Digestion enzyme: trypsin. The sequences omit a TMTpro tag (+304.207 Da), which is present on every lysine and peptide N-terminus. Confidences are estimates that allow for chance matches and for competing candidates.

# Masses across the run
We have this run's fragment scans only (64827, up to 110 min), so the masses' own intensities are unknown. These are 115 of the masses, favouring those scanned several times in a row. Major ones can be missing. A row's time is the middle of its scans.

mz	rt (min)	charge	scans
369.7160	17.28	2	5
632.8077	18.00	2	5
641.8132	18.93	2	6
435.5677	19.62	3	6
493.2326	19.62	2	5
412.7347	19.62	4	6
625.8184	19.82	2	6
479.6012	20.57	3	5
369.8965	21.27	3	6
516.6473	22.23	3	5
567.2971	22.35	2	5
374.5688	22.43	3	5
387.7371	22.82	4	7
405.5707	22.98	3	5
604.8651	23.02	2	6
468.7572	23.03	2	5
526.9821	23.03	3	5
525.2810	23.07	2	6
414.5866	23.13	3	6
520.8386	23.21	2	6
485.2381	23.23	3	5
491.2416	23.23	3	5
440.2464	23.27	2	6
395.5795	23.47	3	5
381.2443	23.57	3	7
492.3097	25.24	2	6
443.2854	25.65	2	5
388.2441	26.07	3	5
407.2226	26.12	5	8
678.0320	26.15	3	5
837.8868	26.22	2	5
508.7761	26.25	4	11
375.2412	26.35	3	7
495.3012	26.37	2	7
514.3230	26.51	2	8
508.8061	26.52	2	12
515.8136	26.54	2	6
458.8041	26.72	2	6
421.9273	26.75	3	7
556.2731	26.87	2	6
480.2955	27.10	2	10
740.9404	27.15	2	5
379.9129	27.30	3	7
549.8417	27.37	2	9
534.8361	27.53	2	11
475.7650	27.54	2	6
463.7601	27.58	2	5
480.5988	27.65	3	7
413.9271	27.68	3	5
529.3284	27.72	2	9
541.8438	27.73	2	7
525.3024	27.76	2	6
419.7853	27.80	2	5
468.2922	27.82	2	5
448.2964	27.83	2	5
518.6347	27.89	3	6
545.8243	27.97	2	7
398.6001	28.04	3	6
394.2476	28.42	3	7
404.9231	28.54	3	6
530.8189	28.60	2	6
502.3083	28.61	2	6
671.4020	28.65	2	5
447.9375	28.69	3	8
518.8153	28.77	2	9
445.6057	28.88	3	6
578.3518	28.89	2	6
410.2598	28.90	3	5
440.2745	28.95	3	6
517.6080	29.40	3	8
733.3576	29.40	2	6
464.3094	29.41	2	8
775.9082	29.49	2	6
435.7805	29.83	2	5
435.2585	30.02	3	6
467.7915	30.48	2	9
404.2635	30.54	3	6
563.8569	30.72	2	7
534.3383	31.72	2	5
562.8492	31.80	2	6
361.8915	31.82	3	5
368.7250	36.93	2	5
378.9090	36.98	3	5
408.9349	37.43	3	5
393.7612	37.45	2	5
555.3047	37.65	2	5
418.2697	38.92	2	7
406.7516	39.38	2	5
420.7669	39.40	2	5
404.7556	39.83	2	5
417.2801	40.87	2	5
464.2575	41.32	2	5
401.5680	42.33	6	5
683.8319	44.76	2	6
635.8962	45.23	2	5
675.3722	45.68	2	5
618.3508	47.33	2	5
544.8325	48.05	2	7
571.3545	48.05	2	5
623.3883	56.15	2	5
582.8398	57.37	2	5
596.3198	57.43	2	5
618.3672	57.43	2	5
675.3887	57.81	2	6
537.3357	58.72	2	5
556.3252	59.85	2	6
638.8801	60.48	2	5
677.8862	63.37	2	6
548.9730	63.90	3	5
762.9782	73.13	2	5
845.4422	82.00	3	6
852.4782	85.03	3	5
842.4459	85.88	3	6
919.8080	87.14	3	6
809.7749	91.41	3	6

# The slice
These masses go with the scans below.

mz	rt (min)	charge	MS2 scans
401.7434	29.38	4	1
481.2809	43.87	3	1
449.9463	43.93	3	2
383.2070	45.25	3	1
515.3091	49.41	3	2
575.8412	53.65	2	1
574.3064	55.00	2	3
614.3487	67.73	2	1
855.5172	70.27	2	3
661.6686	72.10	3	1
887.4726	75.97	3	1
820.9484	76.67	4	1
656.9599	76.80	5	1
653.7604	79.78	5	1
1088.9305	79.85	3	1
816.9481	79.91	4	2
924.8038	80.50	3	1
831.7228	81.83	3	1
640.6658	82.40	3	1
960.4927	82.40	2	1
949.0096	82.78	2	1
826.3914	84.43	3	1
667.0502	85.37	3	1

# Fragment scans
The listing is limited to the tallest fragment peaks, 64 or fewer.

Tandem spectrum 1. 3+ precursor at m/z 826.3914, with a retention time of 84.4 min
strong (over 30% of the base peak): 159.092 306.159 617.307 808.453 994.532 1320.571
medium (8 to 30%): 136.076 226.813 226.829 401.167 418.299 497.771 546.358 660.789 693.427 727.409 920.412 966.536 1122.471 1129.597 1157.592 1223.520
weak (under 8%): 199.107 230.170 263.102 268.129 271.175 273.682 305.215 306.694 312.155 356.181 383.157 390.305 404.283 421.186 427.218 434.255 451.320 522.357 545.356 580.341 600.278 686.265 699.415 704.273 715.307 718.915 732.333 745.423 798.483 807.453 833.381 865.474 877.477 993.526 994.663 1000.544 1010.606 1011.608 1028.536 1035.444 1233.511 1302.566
Assignment: IQFDWYPTSDSTDPVDMR
Est. probability: 99%
Ions assigned:
136.08,immonium Y
159.09,immonium W
199.11,int PT
263.10,int FD
305.22,whole tag
306.16,y2
312.16,int DPV
390.31,a1
401.17,int PTSD
418.30,b1
421.19,y3
546.36,b2
600.28,y5-NH3
617.31,y5
660.79,y12++
693.43,b3
715.31,y6-NH3
732.33,y6
808.45,b4
833.38,y7
920.41,y8
966.54,a5
994.53,b5
1035.44,y9
1122.47,y10
1129.60,a6
1157.59,b6
1223.52,y11
1302.57,y12-H2O
1320.57,y12

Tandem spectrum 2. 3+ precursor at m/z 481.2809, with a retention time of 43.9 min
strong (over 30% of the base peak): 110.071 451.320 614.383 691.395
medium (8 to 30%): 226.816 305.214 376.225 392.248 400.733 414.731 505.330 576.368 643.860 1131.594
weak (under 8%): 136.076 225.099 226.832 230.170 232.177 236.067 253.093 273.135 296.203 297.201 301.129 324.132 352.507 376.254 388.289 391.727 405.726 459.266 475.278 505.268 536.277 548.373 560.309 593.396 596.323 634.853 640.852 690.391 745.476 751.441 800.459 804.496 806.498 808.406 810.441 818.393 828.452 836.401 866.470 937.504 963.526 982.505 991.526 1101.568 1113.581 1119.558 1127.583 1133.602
Assignment: SLADHYK
Est. probability: 99%
Ions assigned:
110.07,immonium H
136.08,immonium Y
225.10,int DH-CO
253.09,int DH
273.14,int HY-CO
301.13,int HY
305.21,whole tag
324.13,int ADH
376.23,y3++
392.25,b1
405.73,b5-H2O++
414.73,b5++
451.32,y1
475.28,precursor-H2O+++
505.33,b2
548.37,a3
576.37,b3
614.38,y2
691.40,b4
751.44,y3
800.46,a5
810.44,b5-H2O
828.45,b5
866.47,y4
937.50,y5
963.53,a6
991.53,b6

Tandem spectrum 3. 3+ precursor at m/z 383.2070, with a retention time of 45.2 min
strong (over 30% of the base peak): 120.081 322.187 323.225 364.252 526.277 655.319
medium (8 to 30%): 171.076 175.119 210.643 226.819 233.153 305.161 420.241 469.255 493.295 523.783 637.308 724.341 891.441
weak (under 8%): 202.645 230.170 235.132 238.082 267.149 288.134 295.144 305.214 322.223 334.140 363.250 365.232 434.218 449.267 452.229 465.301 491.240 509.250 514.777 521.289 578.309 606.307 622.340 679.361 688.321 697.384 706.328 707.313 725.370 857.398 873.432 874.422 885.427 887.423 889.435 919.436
Assignment: TSEGFFR
Est. probability: 99%
Ions assigned:
120.08,immonium F
175.12,y1
235.13,y3++
267.15,int FF-CO
295.14,int FF
305.16,y2-NH3
305.21,whole tag
322.19,y2
334.14,int EGF
452.23,y3-NH3
465.30,a2
469.26,y3
493.30,b2
509.25,y4-NH3
526.28,y4
622.34,b3
637.31,y5-H2O
655.32,y5
679.36,b4
724.34,y6-H2O

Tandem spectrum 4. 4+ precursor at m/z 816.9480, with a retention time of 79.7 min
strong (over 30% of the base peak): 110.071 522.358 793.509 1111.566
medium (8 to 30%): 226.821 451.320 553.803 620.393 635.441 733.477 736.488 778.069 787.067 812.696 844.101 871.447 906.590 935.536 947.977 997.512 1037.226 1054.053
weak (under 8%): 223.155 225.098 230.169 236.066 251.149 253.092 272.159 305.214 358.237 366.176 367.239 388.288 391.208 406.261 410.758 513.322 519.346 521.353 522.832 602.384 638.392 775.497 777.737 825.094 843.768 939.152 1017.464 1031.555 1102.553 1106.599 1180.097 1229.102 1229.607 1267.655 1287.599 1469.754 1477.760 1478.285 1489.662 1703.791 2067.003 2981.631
Assignment: TLTISDNGVGMTRDEVIDHLGTIAK
Est. probability: 99%
Ions assigned:
110.07,immonium H
223.16,int HL-CO
225.10,int DH-CO
251.15,int HL
253.09,int DH
272.16,int LGT
305.21,whole tag
366.18,int IDH
406.26,b1
451.32,y1
513.32,y7-H2O++
519.35,b2
522.36,y2
602.38,b3-H2O
620.39,b3
635.44,y3
733.48,b4
736.49,y4
775.50,y5-H2O
787.07,b19+++
793.51,y5
812.70,precursor-NH3++++
843.77,b21+++
844.10,b21+++ isotope
906.59,y6
935.54,b6
947.98,b15++
997.51,b16++
1054.05,b17++
1102.55,b18-H2O++
1106.60,b8
1111.57,b18++
1180.10,b19++
1477.76,b12-NH3

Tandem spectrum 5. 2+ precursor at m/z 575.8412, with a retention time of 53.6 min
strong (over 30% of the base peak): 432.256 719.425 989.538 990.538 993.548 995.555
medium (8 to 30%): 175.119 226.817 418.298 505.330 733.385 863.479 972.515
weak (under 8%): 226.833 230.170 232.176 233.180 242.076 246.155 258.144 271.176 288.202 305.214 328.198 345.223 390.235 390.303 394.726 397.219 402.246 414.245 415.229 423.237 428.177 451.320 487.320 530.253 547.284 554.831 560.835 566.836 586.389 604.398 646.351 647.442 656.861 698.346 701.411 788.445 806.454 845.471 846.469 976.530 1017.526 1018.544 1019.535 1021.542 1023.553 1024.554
Assignment: LSVDSGLR
Est. probability: 99%
Ions assigned:
175.12,y1
258.14,int SGL
271.18,y2-NH3
288.20,y2
305.21,whole tag
328.20,y3-NH3
345.22,y3
390.30,a1
414.25,y4-H2O
415.23,y4-NH3
418.30,b1
432.26,y4
487.32,b2-H2O
505.33,b2
530.25,y5-NH3
547.28,y5
566.84,precursor-H2O++
586.39,b3-H2O
604.40,b3
646.35,y6
701.41,b4-H2O
719.43,b4
733.39,y7
788.45,b5-H2O
806.45,b5
845.47,b6-H2O
863.48,b6

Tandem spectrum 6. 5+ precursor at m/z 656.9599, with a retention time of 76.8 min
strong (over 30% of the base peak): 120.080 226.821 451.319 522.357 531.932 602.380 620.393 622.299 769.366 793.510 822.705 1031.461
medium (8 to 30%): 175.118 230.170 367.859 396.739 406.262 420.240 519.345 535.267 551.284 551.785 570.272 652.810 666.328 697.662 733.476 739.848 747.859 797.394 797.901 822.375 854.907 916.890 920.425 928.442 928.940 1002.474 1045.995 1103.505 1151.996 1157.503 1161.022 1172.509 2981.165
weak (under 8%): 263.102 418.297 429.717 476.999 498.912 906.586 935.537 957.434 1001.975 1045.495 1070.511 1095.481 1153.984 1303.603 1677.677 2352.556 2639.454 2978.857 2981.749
Against scan 4, this peptide measures about 16.00 Da heavier. The peaks in common include that scan's b2, b3, b4, b6, y1, y2, y5 and y6.
Assignment: TLTISDNGVGM[Oxidation]TRDEVIDHLGTIAK
Est. probability: 90%
Ions assigned:
406.26,b1
451.32,y1
519.35,b2
522.36,y2
602.38,b3-H2O
620.39,b3
733.48,b4
793.51,y5
906.59,y6
935.54,b6

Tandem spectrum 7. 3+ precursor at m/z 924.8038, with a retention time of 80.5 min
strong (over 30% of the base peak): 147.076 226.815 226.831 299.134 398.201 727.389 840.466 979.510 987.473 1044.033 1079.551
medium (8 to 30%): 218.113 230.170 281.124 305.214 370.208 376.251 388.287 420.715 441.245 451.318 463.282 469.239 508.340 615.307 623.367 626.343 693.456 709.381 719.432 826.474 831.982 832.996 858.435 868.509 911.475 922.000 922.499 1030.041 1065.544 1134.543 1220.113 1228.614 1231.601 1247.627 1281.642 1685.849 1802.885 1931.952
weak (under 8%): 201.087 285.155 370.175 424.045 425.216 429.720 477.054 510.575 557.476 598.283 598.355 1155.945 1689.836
Assignment: ASYTMEFLKYDEAPSNVAQ
Est. probability: 99%
Ions assigned:
147.08,y1
201.09,y2-NH3
218.11,y2
281.12,int PSN-H2O
285.16,int NVA
299.13,int PSN
305.21,whole tag
376.25,b1
398.20,int PSNV
463.28,b2
469.24,int PSNVA
598.28,y6-NH3
598.36,a3
615.31,y6
626.34,b3
693.46,int FLK
709.38,b4-H2O
727.39,b4
840.47,b9++
858.44,b5
922.00,b10++
979.51,b11++
987.47,b6
1044.03,b12++
1079.55,b13++
1134.54,b7
1228.61,b16++
1247.63,b8

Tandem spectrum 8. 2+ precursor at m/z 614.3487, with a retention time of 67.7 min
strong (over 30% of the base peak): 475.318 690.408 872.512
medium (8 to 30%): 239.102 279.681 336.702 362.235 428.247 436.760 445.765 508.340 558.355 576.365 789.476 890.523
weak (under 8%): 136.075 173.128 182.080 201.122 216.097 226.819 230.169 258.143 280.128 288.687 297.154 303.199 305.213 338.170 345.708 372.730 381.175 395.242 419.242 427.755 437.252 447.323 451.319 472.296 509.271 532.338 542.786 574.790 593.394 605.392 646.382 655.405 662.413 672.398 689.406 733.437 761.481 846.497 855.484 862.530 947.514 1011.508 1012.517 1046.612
Assignment: GLTNVTVGY
Est. probability: 99%
Ions assigned:
136.08,immonium Y
173.13,int VT-CO
182.08,y1
201.12,int VT
216.10,int TN
239.10,y2
258.14,int TVG
305.21,whole tag
338.17,y3
362.24,b1
428.25,int LTNV
447.32,a2
475.32,b2
558.36,b3-H2O
576.37,b3
662.41,a4
672.40,b4-H2O
690.41,b4
761.48,a5
789.48,b5
862.53,a6
872.51,b6-H2O
890.52,b6
1046.61,b8

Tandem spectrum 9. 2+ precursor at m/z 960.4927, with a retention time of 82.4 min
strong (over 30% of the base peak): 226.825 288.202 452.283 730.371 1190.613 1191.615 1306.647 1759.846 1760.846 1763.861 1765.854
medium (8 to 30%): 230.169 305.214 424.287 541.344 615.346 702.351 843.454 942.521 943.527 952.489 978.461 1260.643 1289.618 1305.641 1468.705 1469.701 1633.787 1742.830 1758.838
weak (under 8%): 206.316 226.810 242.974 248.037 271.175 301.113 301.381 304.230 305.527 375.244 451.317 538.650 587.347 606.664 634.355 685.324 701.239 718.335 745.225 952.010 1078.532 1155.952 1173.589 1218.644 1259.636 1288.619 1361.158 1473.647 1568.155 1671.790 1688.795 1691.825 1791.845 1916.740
Assignment: FYN[Deamidated]LVFENQGDLR
Est. probability: 99%
Ions assigned:
271.18,y2-NH3
288.20,y2
301.11,int QGD
305.21,whole tag
424.29,a1
452.28,b1
587.35,a2
615.35,b2
685.32,y6-NH3
702.35,y6
730.37,b3
843.45,b4
942.52,b5
978.46,y8
1173.59,y10-NH3
1190.61,y10
1191.62,y10 isotope
1218.64,b7
1288.62,y11-NH3
1289.62,y11-NH3 isotope
1305.64,y11
1468.71,y12

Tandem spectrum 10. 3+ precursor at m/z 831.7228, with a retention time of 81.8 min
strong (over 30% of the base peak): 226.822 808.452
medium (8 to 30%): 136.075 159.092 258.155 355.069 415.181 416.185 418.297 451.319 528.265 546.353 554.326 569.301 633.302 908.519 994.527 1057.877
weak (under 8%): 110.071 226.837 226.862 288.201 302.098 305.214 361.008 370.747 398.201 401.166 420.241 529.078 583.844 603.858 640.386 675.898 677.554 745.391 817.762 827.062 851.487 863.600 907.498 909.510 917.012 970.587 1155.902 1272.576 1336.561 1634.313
Compared with scan 1, the neutral mass is about 15.99 Da heavier. Shared peaks include scan 1's b1, b2, b4 and b5. Shifted by that mass: scan 1's y5 to 633.30, y12 to 1336.56.
Assignment: IQFDWYPTSDSTDPVDM[Oxidation]R
Est. probability: 90%
Ions assigned:
136.08,immonium Y
159.09,immonium W
258.16,y2-CH4SO
305.21,whole tag
401.17,int PTSD
416.19,y7-H2O++
418.30,b1
546.35,b2
569.30,y5-CH4SO
633.30,y5
808.45,b4
994.53,b5
1336.56,y12

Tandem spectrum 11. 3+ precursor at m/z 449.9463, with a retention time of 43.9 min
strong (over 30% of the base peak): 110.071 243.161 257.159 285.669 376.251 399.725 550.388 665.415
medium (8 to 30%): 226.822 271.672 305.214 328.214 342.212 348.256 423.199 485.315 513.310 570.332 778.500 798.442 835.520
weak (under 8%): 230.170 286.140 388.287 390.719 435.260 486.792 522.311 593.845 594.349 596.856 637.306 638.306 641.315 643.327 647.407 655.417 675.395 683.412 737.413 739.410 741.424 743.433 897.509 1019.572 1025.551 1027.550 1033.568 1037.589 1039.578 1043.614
Assignment: AHGLDVK
Est. probability: 99%
Ions assigned:
110.07,immonium H
257.16,b2++
285.67,b3++
286.14,int GLD
305.21,whole tag
342.21,b4++
348.26,a1
376.25,b1
390.72,b5-H2O++
399.73,b5++
423.20,int HGLD
485.32,a2
486.79,y6++
513.31,b2
550.39,y2
570.33,b3
647.41,y3-H2O
655.42,a4
665.42,y3
683.41,b4
778.50,y4
798.44,b5
835.52,y5
897.51,b6

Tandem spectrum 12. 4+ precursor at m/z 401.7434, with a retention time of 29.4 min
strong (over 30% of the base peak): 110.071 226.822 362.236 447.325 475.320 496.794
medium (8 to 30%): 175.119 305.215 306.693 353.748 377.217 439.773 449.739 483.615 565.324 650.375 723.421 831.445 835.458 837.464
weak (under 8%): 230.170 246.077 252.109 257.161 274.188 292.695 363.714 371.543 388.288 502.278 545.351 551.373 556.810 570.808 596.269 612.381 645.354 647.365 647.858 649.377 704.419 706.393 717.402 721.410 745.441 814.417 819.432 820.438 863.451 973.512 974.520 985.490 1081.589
Assignment: GIHNGDKVR
Est. probability: 99%
Ions assigned:
110.07,immonium H
175.12,y1
252.11,int HN
257.16,y2-NH3
274.19,y2
305.22,whole tag
306.69,b3++
353.75,y3++
362.24,b1
363.71,b4++
377.22,y7+++
439.77,y5++
447.33,a2
449.74,b6++
475.32,b2
496.79,y6++
556.81,y7-NH3++
565.32,y7++
612.38,b3

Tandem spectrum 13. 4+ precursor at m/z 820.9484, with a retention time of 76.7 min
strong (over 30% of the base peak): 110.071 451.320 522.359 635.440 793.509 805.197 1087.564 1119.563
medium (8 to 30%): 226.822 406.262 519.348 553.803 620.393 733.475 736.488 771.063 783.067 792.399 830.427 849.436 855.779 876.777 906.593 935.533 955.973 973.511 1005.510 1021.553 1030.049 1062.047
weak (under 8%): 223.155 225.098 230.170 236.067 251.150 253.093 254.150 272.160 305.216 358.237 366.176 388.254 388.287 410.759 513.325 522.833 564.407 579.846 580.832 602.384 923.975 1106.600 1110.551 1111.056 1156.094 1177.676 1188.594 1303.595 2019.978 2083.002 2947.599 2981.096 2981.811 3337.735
Same neutral mass as scan 6, at another charge and at about the same time. Recurring here: scan 6's b2, b3, b4, b6, y1, y2, y5 and y6.
Assignment: TLTISDNGVGM[Oxidation]TRDEVIDHLGTIAK
Est. probability: 99%
Ions assigned:
110.07,immonium H
223.16,int HL-CO
225.10,int DH-CO
251.15,int HL
253.09,int DH
254.15,int LGT-H2O
272.16,int LGT
305.22,whole tag
366.18,int IDH
388.25,y5-H2O++
406.26,b1
451.32,y1
513.33,y7-H2O++
519.35,b2
522.36,y2
579.85,y8++
602.38,b3-H2O
620.39,b3
635.44,y3
733.48,b4
736.49,y4
792.40,b19+++
793.51,y5
906.59,y6
935.53,b6
955.97,b15++
1005.51,b16++
1030.05,y16-NH3++
1062.05,b17++
1106.60,b8
1110.55,b18-H2O++
1111.06,b18-NH3++
1119.56,b18++

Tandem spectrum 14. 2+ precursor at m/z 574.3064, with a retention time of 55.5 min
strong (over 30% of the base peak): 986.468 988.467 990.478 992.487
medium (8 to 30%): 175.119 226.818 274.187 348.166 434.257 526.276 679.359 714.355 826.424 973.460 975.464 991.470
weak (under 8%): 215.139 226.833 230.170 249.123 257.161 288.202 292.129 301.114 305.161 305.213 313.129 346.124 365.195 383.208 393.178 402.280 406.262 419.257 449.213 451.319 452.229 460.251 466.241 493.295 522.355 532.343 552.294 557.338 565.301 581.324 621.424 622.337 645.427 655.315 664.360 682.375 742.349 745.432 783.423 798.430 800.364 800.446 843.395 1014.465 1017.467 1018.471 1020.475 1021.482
The same neutral mass as scan 3, in a different charge state, but 10 min later. Recurring here: that scan's b2, b3, b4, y1, y4 and y5.
Assignment: TSEGFFR
Est. probability: 99%
Ions assigned:
175.12,y1
305.16,y2-NH3
305.21,whole tag
406.26,b1
452.23,y3-NH3
493.30,b2
526.28,y4
565.30,precursor-H2O++
622.34,b3
655.32,y5
679.36,b4
742.35,y6
798.43,a5
826.42,b5

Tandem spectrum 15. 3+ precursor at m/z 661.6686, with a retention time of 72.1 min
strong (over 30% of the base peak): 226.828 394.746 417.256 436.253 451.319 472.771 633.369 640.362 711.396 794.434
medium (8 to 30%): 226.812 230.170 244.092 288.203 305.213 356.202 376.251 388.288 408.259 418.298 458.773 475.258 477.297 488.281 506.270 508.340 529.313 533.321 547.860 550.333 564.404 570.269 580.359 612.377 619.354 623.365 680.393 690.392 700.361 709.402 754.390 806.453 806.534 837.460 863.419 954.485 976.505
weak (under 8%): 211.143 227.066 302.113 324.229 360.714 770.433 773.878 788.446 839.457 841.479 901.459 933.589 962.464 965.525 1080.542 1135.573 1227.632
Assignment: ATYAQDQFAITFM[Oxidation]R
Est. probability: 90%
Ions assigned:
305.21,whole tag
376.25,b1
477.30,b2
506.27,y4-CH4SO
570.27,y4
619.35,y5-CH4SO
640.36,b3
690.39,y6-CH4SO
711.40,b4
754.39,y6
837.46,y7-CH4SO
839.46,b5
901.46,y7
954.49,b6
965.53,y8-CH4SO
1080.54,y9-CH4SO

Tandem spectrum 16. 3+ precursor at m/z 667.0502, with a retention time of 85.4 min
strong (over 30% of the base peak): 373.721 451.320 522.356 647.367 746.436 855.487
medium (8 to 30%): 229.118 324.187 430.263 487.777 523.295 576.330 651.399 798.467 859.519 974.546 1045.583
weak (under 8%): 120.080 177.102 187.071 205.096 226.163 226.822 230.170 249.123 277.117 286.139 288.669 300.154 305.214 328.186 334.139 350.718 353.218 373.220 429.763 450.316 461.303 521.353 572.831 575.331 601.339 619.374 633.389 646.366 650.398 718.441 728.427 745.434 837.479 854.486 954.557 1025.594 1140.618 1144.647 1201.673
Assignment: GVDAVIDAVGFEAK
Est. probability: 99%
Ions assigned:
120.08,immonium F
177.10,int GF-CO
187.07,int DA
205.10,int GF
226.16,y1++
229.12,int ID
249.12,int FE-CO
277.12,int FE
286.14,int VDA
300.15,int IDA
305.21,whole tag
328.19,int VID
334.14,int GFE
451.32,y1
461.30,b2
522.36,y2
576.33,b3
619.37,a4
633.39,y3-H2O
647.37,b4
651.40,y3
718.44,a5
728.43,b5-H2O
746.44,b5
798.47,y4
837.48,y5-H2O
855.49,y5
859.52,b6
954.56,y6
974.55,b7
1025.59,y7
1045.58,b8
1140.62,y8
1144.65,b9
1201.67,b10

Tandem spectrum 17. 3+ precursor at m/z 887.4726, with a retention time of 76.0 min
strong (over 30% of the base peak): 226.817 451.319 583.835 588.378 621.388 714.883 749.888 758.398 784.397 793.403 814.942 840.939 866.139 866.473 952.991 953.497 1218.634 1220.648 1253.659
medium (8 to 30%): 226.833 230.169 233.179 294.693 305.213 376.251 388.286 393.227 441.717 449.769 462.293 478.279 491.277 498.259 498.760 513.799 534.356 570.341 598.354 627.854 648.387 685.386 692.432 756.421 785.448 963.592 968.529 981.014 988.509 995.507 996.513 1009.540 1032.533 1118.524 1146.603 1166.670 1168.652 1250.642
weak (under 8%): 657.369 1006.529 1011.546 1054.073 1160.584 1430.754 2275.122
Assignment: ADKAGDFDSLFEASM[Oxidation]K
Est. probability: 99%
Ions assigned:
305.21,whole tag
376.25,b1
451.32,y1
462.29,b3++
491.28,b2
534.36,y2-CH4SO
583.84,b6++
598.35,y2
621.39,y3-CH4SO
657.37,b7++
685.39,y3
714.88,b8++
749.89,b9-NH3++
756.42,y4
758.40,b9++
814.94,b10++
866.14,precursor-CH4SO+++
866.47,precursor-CH4SO+++ isotope
952.99,b12++
953.50,b12++ isotope
968.53,y6-CH4SO
988.51,b13++
1032.53,y6
1166.67,b6
1168.65,y8-CH4SO
1430.75,y10-CH4SO

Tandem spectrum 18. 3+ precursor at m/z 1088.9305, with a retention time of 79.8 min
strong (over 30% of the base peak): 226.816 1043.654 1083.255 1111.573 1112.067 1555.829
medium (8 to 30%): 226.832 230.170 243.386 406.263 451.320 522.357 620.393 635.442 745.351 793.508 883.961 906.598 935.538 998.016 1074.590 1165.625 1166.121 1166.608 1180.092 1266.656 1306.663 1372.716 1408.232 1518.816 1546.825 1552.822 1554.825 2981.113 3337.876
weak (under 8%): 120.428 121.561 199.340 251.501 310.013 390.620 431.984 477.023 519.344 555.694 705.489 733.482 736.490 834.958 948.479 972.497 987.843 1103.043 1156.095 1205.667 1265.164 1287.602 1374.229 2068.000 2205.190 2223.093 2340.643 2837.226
Same neutral mass as scan 4, in a different charge state and at about the same time. The peaks in common include that scan's b18++, b19++, y1, y2, y3, y4, y5 and y6.
Assignment: TLTISDNGVGMTRDEVIDHLGTIAK
Est. probability: 99%
Ions assigned:
406.26,b1
451.32,y1
519.34,b2
522.36,y2
620.39,b3
635.44,y3
733.48,b4
736.49,y4
793.51,y5
906.60,y6
935.54,b6
1043.65,y7
1083.26,precursor-NH3+++
1103.04,b18-NH3++
1111.57,b18++
1112.07,b18++ isotope
1165.63,y19++
1166.12,y19++ isotope
1180.09,b19++
1205.67,b9
1265.16,b21++
1266.66,y21++
1306.66,b22-H2O++

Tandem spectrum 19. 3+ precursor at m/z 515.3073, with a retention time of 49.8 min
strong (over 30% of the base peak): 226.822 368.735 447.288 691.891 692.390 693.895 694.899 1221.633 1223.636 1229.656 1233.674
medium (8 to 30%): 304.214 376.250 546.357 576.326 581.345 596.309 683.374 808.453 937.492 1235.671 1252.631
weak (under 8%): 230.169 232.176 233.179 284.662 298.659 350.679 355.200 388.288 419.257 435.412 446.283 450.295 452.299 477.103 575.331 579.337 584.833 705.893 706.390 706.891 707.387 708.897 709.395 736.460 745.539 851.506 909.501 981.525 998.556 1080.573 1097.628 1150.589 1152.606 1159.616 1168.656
Assignment: AAVFDEKR
Est. probability: 99%
Ions assigned:
304.21,y2++
368.74,y3++
376.25,b1
447.29,b2
546.36,b3
576.33,y7-NH3++
584.83,y7++
736.46,y3
808.45,b5
909.50,a6
937.49,b6
981.53,y5-NH3
998.56,y5
1097.63,y6
1168.66,y7

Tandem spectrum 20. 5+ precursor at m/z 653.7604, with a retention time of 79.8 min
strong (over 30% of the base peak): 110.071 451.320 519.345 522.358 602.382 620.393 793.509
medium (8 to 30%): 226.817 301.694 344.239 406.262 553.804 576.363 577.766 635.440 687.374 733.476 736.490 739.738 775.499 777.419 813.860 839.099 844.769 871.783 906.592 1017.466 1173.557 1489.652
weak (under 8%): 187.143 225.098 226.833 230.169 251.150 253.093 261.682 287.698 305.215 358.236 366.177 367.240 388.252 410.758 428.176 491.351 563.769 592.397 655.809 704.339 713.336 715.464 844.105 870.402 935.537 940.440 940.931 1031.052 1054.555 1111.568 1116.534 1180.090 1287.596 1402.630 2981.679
The same neutral mass as scan 4, in a different charge state and at about the same time. Recurring here: that scan's b18++, b19++, y1, y2, y3, y4, y5 and y6.
Assignment: TLTISDNGVGMTRDEVIDHLGTIAK
Est. probability: 99%
Ions assigned:
110.07,immonium H
225.10,int DH-CO
251.15,int HL
253.09,int DH
261.68,y2++
305.22,whole tag
366.18,int IDH
388.25,y5-H2O++
406.26,b1
451.32,y1
491.35,a2
519.35,b2
522.36,y2
592.40,a3
602.38,b3-H2O
620.39,b3
635.44,y3
687.37,y16+++
715.46,b4-H2O
733.48,b4
736.49,y4
775.50,y5-H2O
777.42,y19+++
793.51,y5
844.77,y21+++
906.59,y6
935.54,b6
1111.57,b18++
1180.09,b19++

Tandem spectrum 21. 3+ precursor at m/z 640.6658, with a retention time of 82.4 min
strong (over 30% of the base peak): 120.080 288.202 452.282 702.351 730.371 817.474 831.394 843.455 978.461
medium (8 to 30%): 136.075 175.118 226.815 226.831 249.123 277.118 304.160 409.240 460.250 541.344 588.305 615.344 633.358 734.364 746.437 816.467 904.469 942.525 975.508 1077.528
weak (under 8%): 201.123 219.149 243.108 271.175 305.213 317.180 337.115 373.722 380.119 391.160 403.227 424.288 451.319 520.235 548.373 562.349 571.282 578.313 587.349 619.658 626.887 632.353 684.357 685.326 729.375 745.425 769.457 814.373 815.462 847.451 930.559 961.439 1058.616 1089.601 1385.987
The same neutral mass as scan 9, at another charge and at about the same time. Recurring here: that scan's b1, b2, b3, b4, b5, y2, y6 and y8.
Assignment: FYN[Deamidated]LVFENQGDLR
Est. probability: 99%
Ions assigned:
120.08,immonium F
136.08,immonium Y
175.12,y1
243.11,int NQ
249.12,int FE-CO
271.18,y2-NH3
277.12,int FE
288.20,y2
305.21,whole tag
391.16,int FEN
403.23,y3
424.29,a1
452.28,b1
460.25,y4
571.28,y5-NH3
587.35,a2
588.31,y5
615.34,b2
685.33,y6-NH3
702.35,y6
730.37,b3
814.37,y7-NH3
815.46,a4
831.39,y7
843.46,b4
942.53,b5
961.44,y8-NH3
978.46,y8
1077.53,y9
1089.60,b6

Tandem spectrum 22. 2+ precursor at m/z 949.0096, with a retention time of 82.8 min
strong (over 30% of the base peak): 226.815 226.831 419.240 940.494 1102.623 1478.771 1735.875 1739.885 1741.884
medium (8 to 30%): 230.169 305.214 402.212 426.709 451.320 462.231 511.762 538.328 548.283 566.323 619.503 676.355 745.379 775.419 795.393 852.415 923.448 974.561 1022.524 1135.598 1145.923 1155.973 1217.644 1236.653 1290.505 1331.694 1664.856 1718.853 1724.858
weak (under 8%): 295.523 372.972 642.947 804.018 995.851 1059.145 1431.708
Assignment: NFNDGAVLTIEPFR
Est. probability: 99%
Ions assigned:
305.21,whole tag
402.21,y3-NH3
419.24,y3
538.33,a2
548.28,y4
566.32,b2
745.38,y6-NH3
795.39,b4
852.42,b5
923.45,b6
940.49,precursor-NH3++
974.56,y8
1022.52,b7
1102.62,y10
1135.60,b8
1217.64,y11
1236.65,b9
1331.69,y12
1478.77,b11

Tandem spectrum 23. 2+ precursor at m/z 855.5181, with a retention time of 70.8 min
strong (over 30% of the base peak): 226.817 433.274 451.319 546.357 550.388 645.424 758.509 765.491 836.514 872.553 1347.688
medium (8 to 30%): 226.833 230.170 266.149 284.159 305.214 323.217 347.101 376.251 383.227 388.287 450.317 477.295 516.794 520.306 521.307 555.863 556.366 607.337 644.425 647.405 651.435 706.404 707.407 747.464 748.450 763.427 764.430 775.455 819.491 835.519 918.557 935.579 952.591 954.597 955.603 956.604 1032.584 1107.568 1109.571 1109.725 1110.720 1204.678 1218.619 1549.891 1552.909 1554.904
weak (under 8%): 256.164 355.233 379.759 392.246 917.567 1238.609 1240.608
Assignment: ATGIQLEELK
Est. probability: 90%
Ions assigned:
305.21,whole tag
376.25,b1
451.32,y1
477.30,b2
647.41,b4
747.46,a5
775.46,b5
917.57,y5-H2O
918.56,y5-NH3
935.58,y5

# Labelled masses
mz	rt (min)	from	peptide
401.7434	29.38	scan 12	GIHNGDKVR
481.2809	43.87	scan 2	SLADHYK
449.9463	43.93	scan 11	AHGLDVK
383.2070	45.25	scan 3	TSEGFFR
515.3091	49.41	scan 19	AAVFDEKR
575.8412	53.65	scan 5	LSVDSGLR
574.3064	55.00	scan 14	TSEGFFR
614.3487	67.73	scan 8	GLTNVTVGY
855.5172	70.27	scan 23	ATGIQLEELK
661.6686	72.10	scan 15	ATYAQDQFAITFM[Oxidation]R
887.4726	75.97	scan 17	ADKAGDFDSLFEASM[Oxidation]K
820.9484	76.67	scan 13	TLTISDNGVGM[Oxidation]TRDEVIDHLGTIAK
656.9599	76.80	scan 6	TLTISDNGVGM[Oxidation]TRDEVIDHLGTIAK
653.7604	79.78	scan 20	TLTISDNGVGMTRDEVIDHLGTIAK
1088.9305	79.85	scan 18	TLTISDNGVGMTRDEVIDHLGTIAK
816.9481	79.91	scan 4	TLTISDNGVGMTRDEVIDHLGTIAK
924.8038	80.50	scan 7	ASYTMEFLKYDEAPSNVAQ
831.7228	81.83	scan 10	IQFDWYPTSDSTDPVDM[Oxidation]R
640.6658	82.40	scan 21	FYN[Deamidated]LVFENQGDLR
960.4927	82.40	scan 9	FYN[Deamidated]LVFENQGDLR
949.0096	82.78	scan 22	NFNDGAVLTIEPFR
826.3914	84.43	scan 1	IQFDWYPTSDSTDPVDMR
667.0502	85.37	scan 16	GVDAVIDAVGFEAK